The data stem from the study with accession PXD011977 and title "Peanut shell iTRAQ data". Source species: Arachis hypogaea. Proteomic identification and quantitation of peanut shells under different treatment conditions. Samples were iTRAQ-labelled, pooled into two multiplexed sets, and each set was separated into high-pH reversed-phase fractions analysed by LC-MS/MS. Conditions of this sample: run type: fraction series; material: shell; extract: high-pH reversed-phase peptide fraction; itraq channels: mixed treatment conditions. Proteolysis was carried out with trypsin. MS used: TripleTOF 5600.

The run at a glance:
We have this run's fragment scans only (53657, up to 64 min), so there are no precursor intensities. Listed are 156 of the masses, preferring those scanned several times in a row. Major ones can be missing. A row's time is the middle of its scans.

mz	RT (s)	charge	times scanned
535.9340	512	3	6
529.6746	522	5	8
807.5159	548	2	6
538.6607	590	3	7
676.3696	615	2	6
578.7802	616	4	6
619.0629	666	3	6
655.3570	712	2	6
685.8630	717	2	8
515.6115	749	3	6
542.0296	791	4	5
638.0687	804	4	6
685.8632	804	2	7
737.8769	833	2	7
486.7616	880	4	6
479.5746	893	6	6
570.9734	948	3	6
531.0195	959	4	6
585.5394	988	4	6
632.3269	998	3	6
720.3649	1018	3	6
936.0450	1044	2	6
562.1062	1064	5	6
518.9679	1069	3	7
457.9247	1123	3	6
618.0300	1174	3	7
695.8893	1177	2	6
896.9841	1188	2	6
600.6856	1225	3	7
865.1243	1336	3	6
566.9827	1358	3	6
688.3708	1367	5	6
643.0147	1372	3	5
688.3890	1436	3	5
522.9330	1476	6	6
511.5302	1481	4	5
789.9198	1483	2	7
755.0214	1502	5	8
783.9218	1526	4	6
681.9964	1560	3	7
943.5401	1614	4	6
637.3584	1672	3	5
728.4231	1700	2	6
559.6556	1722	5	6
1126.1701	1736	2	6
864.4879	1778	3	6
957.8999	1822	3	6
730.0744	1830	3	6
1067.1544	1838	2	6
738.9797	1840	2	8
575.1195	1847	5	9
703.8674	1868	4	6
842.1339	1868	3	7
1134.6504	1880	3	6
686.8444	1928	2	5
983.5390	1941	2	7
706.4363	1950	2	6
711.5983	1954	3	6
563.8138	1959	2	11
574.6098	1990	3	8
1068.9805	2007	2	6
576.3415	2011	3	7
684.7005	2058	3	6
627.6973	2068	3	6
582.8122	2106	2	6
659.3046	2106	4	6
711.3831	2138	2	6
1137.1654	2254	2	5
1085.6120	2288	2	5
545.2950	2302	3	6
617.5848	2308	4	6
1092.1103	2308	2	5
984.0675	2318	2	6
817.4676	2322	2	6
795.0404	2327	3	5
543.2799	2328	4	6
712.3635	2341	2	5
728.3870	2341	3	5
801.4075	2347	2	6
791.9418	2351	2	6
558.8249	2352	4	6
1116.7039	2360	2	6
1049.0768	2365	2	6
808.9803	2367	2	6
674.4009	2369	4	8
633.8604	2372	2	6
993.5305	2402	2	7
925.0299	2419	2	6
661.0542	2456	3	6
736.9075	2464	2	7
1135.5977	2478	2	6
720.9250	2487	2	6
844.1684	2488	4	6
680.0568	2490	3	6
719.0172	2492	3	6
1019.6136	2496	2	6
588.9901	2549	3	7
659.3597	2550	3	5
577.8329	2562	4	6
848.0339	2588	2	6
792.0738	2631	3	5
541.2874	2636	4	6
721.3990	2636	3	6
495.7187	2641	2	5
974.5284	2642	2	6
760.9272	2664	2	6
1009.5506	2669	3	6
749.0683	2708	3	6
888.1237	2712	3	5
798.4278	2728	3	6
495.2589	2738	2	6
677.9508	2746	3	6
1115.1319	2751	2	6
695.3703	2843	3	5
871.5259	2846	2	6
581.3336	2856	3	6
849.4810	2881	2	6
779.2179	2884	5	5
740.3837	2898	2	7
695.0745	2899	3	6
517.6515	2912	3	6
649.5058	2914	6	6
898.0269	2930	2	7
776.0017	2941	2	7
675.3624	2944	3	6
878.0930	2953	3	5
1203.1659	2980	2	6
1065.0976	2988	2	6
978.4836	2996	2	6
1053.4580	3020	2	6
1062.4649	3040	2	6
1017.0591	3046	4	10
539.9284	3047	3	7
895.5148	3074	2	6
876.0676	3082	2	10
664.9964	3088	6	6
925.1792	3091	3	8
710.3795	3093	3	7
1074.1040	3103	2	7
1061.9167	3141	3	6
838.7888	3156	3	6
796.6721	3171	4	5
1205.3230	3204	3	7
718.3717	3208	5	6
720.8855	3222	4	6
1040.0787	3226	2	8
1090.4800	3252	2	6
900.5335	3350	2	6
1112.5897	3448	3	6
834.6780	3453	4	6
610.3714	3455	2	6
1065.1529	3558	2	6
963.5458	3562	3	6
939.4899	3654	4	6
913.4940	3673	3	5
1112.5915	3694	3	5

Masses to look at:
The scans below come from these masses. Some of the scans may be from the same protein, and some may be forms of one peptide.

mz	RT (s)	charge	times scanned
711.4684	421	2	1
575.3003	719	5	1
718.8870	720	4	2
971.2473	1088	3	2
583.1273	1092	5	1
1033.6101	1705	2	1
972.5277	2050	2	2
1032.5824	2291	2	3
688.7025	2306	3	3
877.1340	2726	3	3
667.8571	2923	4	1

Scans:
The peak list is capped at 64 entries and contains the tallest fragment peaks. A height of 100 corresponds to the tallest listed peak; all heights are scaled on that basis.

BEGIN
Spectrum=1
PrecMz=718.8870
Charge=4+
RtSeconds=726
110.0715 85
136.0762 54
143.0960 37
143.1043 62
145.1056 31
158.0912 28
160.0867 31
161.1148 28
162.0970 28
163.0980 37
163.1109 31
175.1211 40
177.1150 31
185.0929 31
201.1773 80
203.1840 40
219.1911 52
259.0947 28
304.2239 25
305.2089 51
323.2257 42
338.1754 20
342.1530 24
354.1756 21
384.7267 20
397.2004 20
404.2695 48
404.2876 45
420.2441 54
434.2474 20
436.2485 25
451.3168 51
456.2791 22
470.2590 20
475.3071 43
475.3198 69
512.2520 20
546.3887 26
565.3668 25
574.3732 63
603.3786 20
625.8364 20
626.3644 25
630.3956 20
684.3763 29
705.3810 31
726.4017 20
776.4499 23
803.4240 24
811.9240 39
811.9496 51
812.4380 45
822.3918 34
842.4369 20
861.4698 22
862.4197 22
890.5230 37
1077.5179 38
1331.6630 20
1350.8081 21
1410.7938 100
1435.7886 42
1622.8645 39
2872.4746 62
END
Interpretation: [iTRAQ8plex]-VAVHGGNPVDPDK[iTRAQ8plex]RPWGSGYR
ID confidence: 90%
Alternatives: n/a
Assigned peaks: [(175.1211, "y1"), (822.3918, "y7"), (1410.7938, "y9"), (1622.8645, "y11"), (811.9496, "y11++"), (404.2876, "b1"), (475.3198, "b2"), (625.8364, "b10++"), (158.0912, "y1-NH3"), (803.4240, "y11-NH3++"), (546.3887, "a3"), (110.0715, "immonium H"), (136.0762, "immonium Y")]

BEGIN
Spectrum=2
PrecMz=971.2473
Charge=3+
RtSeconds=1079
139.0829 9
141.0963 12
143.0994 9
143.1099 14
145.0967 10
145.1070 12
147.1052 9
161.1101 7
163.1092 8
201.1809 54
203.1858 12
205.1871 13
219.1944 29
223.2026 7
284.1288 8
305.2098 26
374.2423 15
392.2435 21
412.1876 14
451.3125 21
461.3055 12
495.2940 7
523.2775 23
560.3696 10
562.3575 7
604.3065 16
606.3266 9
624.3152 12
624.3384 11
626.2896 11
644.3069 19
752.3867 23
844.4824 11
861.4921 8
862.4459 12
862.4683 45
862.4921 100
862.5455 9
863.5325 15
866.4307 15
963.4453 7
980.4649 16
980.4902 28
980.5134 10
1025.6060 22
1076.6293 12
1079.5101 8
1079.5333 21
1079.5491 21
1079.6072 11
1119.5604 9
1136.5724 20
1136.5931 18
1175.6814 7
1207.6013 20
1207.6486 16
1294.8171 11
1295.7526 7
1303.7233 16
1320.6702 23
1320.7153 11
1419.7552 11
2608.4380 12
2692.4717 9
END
Interpretation: [iTRAQ8plex]-SMTQNNVGALVVVK[iTRAQ8plex]PGEQK[iTRAQ8plex]
ID confidence: 99%
Alternatives: n/a
Assigned peaks: [(451.3125, "y1"), (862.4921, "y5"), (1294.8171, "y6"), (392.2435, "b1"), (523.2775, "b2"), (624.3384, "b3"), (752.3867, "b4"), (866.4307, "b5"), (980.4649, "b6"), (1079.5491, "b7"), (1136.5724, "b8"), (1207.6013, "b9"), (1320.6702, "b10"), (1419.7552, "b11"), (1025.6060, "b14++"), (562.3575, "y2-NH3"), (844.4824, "y5-H2O"), (606.3266, "b3-H2O"), (963.4453, "b6-NH3"), (1119.5604, "b8-NH3"), (495.2940, "a2"), (305.2098, "intact tag")]

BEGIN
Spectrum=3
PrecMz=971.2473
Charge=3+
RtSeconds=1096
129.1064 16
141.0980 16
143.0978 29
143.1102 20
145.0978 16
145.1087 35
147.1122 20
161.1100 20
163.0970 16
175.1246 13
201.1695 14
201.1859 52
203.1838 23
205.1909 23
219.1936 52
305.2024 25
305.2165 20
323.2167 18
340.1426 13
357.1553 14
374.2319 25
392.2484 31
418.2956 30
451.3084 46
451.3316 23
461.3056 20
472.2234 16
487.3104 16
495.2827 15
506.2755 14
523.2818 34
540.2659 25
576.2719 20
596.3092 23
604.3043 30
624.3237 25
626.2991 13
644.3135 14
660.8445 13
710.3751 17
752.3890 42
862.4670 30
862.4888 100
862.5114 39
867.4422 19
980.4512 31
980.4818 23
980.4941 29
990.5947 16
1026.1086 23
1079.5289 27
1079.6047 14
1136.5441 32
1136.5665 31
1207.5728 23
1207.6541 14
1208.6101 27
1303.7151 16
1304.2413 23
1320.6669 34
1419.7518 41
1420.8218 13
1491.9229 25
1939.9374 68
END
The same precursor as scan 2 and at about the same time. Recurring here: that scan's b3, b4, b6, b7, b8, b10, b11 and y5.
Interpretation: [iTRAQ8plex]-SMTQNNVGALVVVK[iTRAQ8plex]PGEQK[iTRAQ8plex]
ID confidence: 99%
Alternatives: n/a
Assigned peaks: [(862.4888, "y5"), (392.2484, "b1"), (523.2818, "b2"), (624.3237, "b3"), (752.3890, "b4"), (980.4818, "b6"), (1079.5289, "b7"), (1136.5665, "b8"), (1320.6669, "b10"), (1419.7518, "b11"), (495.2827, "a2")]

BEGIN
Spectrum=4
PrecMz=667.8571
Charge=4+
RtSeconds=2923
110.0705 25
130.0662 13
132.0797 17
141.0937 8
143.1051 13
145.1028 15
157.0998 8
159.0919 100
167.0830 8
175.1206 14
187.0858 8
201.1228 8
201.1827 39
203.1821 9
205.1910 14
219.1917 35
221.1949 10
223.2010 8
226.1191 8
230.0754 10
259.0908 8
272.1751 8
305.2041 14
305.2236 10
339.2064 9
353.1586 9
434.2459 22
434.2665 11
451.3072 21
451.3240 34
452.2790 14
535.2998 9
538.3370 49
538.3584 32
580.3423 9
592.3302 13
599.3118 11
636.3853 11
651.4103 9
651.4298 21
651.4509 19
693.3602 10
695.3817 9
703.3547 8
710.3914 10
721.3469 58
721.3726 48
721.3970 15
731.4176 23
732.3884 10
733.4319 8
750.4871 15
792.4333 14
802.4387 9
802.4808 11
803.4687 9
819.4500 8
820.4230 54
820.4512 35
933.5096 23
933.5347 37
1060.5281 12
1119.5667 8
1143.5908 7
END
Interpretation: [iTRAQ8plex]-ETGEVLWLNDSPSWVLSK[iTRAQ8plex]
ID confidence: 90%
Alternatives: n/a
Assigned peaks: [(451.3240, "y1"), (538.3584, "y2"), (651.4298, "y3"), (535.2998, "b2"), (592.3302, "b3"), (721.3726, "b4"), (820.4230, "b5"), (933.5096, "b6"), (703.3547, "b4-H2O"), (802.4387, "b5-H2O"), (159.0919, "immonium W")]

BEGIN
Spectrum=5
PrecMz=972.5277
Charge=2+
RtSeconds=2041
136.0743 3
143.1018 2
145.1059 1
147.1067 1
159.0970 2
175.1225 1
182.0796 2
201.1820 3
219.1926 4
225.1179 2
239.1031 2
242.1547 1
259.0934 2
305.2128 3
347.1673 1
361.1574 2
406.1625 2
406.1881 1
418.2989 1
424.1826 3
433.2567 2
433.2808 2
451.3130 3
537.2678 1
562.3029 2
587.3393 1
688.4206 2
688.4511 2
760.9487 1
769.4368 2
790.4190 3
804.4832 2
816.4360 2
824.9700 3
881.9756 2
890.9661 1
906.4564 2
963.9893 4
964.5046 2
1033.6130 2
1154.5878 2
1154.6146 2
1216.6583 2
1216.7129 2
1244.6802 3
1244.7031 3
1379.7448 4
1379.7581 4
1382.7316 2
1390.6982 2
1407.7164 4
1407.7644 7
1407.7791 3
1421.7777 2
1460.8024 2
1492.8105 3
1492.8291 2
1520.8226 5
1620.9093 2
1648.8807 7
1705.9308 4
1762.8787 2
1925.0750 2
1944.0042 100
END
Interpretation: [iTRAQ8plex]-QELDRLNAYIQGGY
ID confidence: 99%
Alternatives: n/a
Assigned peaks: [(182.0796, "y1"), (239.1031, "y2"), (424.1826, "y4"), (537.2678, "y5"), (1154.5878, "y10"), (1382.7316, "y12"), (562.3029, "b2"), (790.4190, "b4"), (587.3393, "b7++"), (1244.6802, "b8"), (1407.7644, "b9"), (1520.8226, "b10"), (1648.8807, "b11"), (1705.9308, "b12"), (881.9756, "b13++"), (816.4360, "b11-NH3++"), (1379.7581, "a9"), (1620.9093, "a11"), (963.9893, "parent-NH3++"), (1944.0042, "parent"), (136.0743, "immonium Y"), (305.2128, "intact tag")]

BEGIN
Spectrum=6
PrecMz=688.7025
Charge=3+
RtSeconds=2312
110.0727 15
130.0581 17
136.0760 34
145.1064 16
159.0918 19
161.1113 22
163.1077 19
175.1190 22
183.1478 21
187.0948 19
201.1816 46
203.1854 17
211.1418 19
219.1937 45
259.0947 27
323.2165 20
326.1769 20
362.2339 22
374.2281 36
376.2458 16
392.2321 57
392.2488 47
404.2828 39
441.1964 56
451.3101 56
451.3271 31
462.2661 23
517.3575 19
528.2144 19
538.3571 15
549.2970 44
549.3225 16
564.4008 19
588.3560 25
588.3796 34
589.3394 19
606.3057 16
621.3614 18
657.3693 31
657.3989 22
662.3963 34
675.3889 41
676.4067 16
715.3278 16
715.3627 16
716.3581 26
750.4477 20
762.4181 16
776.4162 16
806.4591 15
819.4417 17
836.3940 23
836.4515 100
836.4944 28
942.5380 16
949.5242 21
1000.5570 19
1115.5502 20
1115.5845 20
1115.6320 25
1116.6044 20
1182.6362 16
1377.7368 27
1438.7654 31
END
Interpretation: [iTRAQ8plex]-SPVSPLDDISSLSLSSR
ID confidence: 99%
Alternatives: n/a
Assigned peaks: [(175.1190, "y1"), (462.2661, "y4"), (549.2970, "y5"), (662.3963, "y6"), (836.4515, "y8"), (949.5242, "y9"), (392.2488, "b1"), (588.3560, "b3"), (675.3889, "b4"), (1000.5570, "b7"), (1115.5845, "b8"), (657.3989, "b4-H2O"), (441.1964, "int. PLDD")]

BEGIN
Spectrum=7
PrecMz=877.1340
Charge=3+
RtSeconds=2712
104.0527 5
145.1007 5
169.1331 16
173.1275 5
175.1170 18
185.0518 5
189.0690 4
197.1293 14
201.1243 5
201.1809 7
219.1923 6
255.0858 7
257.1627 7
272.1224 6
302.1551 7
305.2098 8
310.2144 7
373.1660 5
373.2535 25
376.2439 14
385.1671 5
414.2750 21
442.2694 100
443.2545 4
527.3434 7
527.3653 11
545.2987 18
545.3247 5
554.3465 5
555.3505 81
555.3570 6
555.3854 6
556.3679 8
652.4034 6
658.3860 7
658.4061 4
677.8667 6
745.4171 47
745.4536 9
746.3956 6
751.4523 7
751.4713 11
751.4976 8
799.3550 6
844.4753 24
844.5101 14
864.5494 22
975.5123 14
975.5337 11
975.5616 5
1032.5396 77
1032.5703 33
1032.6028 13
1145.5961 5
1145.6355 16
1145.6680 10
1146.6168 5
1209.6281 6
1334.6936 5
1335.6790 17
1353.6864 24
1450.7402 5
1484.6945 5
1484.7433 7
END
Interpretation: [iTRAQ8plex]-HIPVIN[Deamidated]DDSGMIGMVSIGDVVR
ID confidence: 85%
Alternatives: [iTRAQ8plex]-HIPVINDDSGMIGMVSIGDVVR isolated at M+1, 5%
Assigned peaks (first sequence): [(175.1170, "y1"), (373.2535, "y3"), (545.2987, "y5"), (658.3860, "y6"), (745.4171, "y7"), (844.4753, "y8"), (975.5337, "y9"), (1032.5396, "y10"), (1145.6355, "y11"), (442.2694, "b1"), (555.3570, "b2"), (652.4034, "b3"), (751.4713, "b4"), (376.2439, "b4++"), (864.5494, "b5"), (1209.6281, "b8"), (1353.6864, "b10"), (1484.7433, "b11"), (257.1627, "y2-NH3"), (1335.6790, "b10-H2O"), (414.2750, "a1"), (527.3653, "a2"), (169.1331, "int. PV-CO"), (173.1275, "int. SI-CO"), (189.0690, "int. GM"), (197.1293, "int. PV"), (201.1243, "int. SI"), (272.1224, "int. GDV"), (104.0527, "immonium M"), (305.2098, "intact tag")]

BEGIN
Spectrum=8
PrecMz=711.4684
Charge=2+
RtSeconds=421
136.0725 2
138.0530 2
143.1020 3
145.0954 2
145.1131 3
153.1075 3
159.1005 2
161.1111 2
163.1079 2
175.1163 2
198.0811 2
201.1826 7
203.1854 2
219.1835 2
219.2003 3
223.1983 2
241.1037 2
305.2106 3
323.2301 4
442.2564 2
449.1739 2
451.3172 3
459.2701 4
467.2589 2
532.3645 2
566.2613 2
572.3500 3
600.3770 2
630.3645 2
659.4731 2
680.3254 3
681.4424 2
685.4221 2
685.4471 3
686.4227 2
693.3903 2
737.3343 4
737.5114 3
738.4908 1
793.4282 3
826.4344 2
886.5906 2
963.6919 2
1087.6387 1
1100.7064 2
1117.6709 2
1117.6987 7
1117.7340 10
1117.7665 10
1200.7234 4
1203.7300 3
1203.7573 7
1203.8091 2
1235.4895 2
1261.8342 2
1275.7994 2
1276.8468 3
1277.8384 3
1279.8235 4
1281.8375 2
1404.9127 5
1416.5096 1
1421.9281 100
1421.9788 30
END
Interpretation: [iTRAQ8plex]-K[iTRAQ8plex]IIVQGR
ID confidence: 90%
Alternatives: n/a
Assigned peaks: [(175.1163, "y1"), (459.2701, "y4"), (572.3500, "y5"), (685.4471, "y6"), (737.5114, "b1"), (963.6919, "b3"), (305.2106, "intact tag")]

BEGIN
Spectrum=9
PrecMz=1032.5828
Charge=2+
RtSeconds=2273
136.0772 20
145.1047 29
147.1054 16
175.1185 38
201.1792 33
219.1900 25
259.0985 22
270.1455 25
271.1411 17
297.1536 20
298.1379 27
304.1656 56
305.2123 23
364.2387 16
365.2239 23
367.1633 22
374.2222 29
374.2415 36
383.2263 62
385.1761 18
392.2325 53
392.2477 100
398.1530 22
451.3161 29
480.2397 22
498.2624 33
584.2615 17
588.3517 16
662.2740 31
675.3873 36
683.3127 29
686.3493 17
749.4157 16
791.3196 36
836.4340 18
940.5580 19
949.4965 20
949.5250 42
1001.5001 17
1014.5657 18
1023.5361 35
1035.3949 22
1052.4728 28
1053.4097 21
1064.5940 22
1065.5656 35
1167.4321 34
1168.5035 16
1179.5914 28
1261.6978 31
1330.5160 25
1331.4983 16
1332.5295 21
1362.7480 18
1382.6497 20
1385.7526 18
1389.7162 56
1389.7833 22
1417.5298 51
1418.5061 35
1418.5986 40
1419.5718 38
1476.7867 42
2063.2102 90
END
Same neutral mass as scan 6, in a different charge state. Shared peaks include that scan's b1, b4, y1, y8 and y9.
Interpretation: [iTRAQ8plex]-SPVSPLDDISSLSLSSR
ID confidence: 90%
Alternatives: n/a
Assigned peaks: [(175.1185, "y1"), (749.4157, "y7"), (836.4340, "y8"), (949.5250, "y9"), (1179.5914, "y11"), (1389.7162, "y13"), (392.2477, "b1"), (675.3873, "b4"), (686.3493, "y13-H2O++"), (1023.5361, "parent-H2O++"), (305.2123, "intact tag")]

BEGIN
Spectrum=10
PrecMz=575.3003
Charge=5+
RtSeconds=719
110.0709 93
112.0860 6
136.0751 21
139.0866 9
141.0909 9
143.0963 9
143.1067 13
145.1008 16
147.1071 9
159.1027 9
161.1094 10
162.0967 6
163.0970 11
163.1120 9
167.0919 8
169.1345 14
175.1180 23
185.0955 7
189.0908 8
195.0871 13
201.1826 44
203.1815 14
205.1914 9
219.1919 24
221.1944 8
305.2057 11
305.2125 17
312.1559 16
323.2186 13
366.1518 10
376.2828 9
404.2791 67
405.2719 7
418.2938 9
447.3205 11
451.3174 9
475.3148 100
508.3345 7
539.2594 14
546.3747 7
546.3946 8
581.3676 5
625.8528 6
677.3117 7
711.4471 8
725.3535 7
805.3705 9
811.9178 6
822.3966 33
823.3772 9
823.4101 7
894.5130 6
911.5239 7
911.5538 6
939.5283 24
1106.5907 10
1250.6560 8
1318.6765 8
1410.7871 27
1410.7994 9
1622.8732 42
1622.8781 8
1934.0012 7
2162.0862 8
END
Same neutral mass as scan 1, in a different charge state and at about the same time. The peaks in common include scan 1's b1, b2, y1, y7, y9 and y11.
Interpretation: [iTRAQ8plex]-VAVHGGNPVDPDK[iTRAQ8plex]RPWGSGYR
ID confidence: 90%
Alternatives: n/a
Assigned peaks: [(175.1180, "y1"), (539.2594, "y5"), (822.3966, "y7"), (1410.7871, "y9"), (1622.8732, "y11"), (1934.0012, "y14"), (2162.0862, "y17"), (404.2791, "b1"), (475.3148, "b2"), (711.4471, "b4"), (939.5283, "b7"), (1250.6560, "b10"), (625.8528, "b10++"), (805.3705, "y7-NH3"), (376.2828, "a1"), (447.3205, "a2"), (546.3946, "a3"), (167.0919, "int. HG-CO"), (195.0871, "int. HG"), (312.1559, "int. PVD"), (366.1518, "int. HGGN"), (110.0709, "immonium H"), (112.0860, "immonium R-NH3"), (136.0751, "immonium Y"), (305.2125, "intact tag")]

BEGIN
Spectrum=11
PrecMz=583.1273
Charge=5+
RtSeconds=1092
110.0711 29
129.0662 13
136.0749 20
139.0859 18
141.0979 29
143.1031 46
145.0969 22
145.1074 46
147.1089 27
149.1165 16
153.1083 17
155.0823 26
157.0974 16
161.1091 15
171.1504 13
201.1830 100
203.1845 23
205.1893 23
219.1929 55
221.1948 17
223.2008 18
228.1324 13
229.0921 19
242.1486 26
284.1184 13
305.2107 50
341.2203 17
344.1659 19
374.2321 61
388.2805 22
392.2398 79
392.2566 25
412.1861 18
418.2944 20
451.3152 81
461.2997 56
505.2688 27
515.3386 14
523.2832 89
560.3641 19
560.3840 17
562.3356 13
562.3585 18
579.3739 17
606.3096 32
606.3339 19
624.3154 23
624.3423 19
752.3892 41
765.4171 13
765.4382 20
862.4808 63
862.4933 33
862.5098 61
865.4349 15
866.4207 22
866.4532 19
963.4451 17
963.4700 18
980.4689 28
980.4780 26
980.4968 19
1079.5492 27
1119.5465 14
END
The same neutral mass as scan 2, in a different charge state and at about the same time. The peaks in common include that scan's b2, b3, b4, b5, b6, b7, y1 and y5.
Interpretation: [iTRAQ8plex]-SMTQNNVGALVVVK[iTRAQ8plex]PGEQK[iTRAQ8plex]
ID confidence: 99%
Alternatives: n/a
Assigned peaks: [(451.3152, "y1"), (579.3739, "y2"), (765.4382, "y4"), (862.4933, "y5"), (392.2398, "b1"), (523.2832, "b2"), (624.3423, "b3"), (752.3892, "b4"), (866.4207, "b5"), (980.4780, "b6"), (1079.5492, "b7"), (562.3585, "y2-NH3"), (505.2688, "b2-H2O"), (963.4451, "b6-NH3"), (1119.5465, "b8-NH3"), (228.1324, "int. VGA"), (242.1486, "int. GAL"), (305.2107, "intact tag")]

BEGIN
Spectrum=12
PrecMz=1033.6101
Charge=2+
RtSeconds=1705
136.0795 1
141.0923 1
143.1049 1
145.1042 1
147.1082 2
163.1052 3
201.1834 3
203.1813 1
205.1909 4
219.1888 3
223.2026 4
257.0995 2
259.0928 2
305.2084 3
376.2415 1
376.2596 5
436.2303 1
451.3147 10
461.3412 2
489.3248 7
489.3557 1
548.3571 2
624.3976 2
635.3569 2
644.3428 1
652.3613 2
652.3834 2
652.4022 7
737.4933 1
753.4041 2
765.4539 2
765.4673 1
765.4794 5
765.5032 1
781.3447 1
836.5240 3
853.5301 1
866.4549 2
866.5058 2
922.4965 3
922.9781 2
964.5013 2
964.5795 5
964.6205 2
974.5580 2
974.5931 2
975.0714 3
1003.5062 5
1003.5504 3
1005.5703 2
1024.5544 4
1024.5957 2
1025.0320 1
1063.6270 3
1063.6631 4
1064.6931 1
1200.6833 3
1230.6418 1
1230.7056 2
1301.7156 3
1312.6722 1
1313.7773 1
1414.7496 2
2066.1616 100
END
Interpretation: [iTRAQ8plex]-LENVVDAGQARSAK[iTRAQ8plex]
ID confidence: 60%
Alternatives: n/a
Assigned peaks: [(451.3147, "y1"), (765.4794, "y4"), (836.5240, "y5"), (964.5795, "y6"), (974.5580, "b6"), (1230.6418, "b9"), (1301.7156, "b10"), (1024.5957, "parent-H2O++"), (2066.1616, "parent"), (305.2084, "intact tag")]

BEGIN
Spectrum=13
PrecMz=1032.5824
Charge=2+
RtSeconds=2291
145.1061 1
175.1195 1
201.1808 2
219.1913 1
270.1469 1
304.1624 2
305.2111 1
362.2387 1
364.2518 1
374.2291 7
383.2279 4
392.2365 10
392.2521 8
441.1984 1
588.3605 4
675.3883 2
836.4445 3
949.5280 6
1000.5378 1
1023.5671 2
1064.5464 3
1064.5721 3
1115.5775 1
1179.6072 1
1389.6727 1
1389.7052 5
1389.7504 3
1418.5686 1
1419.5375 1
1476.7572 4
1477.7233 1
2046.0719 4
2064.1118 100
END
Same precursor as scan 9 and at about the same time. Recurring here: that scan's b1, b4, y1, y8, y9, y11 and y13.
Interpretation: [iTRAQ8plex]-SPVSPLDDISSLSLSSR
ID confidence: 99%
Alternatives: n/a
Assigned peaks: [(175.1195, "y1"), (836.4445, "y8"), (949.5280, "y9"), (1064.5464, "y10"), (1179.6072, "y11"), (1389.7052, "y13"), (1476.7572, "y14"), (392.2521, "b1"), (588.3605, "b3"), (675.3883, "b4"), (1115.5775, "b8"), (364.2518, "a1"), (1023.5671, "parent-H2O++"), (2064.1118, "parent"), (441.1984, "int. PLDD"), (305.2111, "intact tag")]

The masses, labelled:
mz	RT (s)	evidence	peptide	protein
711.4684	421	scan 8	[iTRAQ8plex]-K[iTRAQ8plex]IIVQGR	CBS domain-containing protein (A0A444YBV0)
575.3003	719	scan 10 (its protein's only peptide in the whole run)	[iTRAQ8plex]-VAVHGGNPVDPDK[iTRAQ8plex]RPWGSGYR	FAD dependent oxidoreductase domain-containing protein (A0A444XYK1) (rests on one peptide)
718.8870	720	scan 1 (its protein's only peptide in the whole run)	[iTRAQ8plex]-VAVHGGNPVDPDK[iTRAQ8plex]RPWGSGYR	FAD dependent oxidoreductase domain-containing protein (A0A444XYK1) (rests on one peptide)
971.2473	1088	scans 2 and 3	[iTRAQ8plex]-SMTQNNVGALVVVK[iTRAQ8plex]PGEQK[iTRAQ8plex]	CBS domain-containing protein (A0A444YBV0)
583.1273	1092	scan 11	[iTRAQ8plex]-SMTQNNVGALVVVK[iTRAQ8plex]PGEQK[iTRAQ8plex]	CBS domain-containing protein (A0A444YBV0)
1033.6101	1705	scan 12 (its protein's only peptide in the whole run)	[iTRAQ8plex]-LENVVDAGQARSAK[iTRAQ8plex] (uncertain)	NB-ARC domain-containing protein (A0A445ABJ6), if the peptide is right (rests on one peptide)
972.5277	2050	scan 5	[iTRAQ8plex]-QELDRLNAYIQGGY	CBS domain-containing protein (A0A444YBV0)
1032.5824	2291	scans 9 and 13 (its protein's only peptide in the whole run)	[iTRAQ8plex]-SPVSPLDDISSLSLSSR	AP-1 complex subunit gamma (A0A444Z6Q3) (rests on one peptide)
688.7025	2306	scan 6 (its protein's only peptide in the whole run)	[iTRAQ8plex]-SPVSPLDDISSLSLSSR	AP-1 complex subunit gamma (A0A444Z6Q3) (rests on one peptide)
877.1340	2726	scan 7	[iTRAQ8plex]-HIPVIN[Deamidated]DDSGMIGMVSIGDVVR	CBS domain-containing protein (A0A444YBV0)
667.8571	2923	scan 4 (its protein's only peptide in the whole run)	[iTRAQ8plex]-ETGEVLWLNDSPSWVLSK[iTRAQ8plex]	Protein OSB2 (A0A445D373) (rests on one peptide)

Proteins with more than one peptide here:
- Scans 2, 3, 5, 7, 8 and 11: 4 peptides of CBS domain-containing protein (Ahy_B07g087366, A0A444YBV0). These scans cover residues 86-104, 118-124, 164-185 and 193-206 of its 206 residues.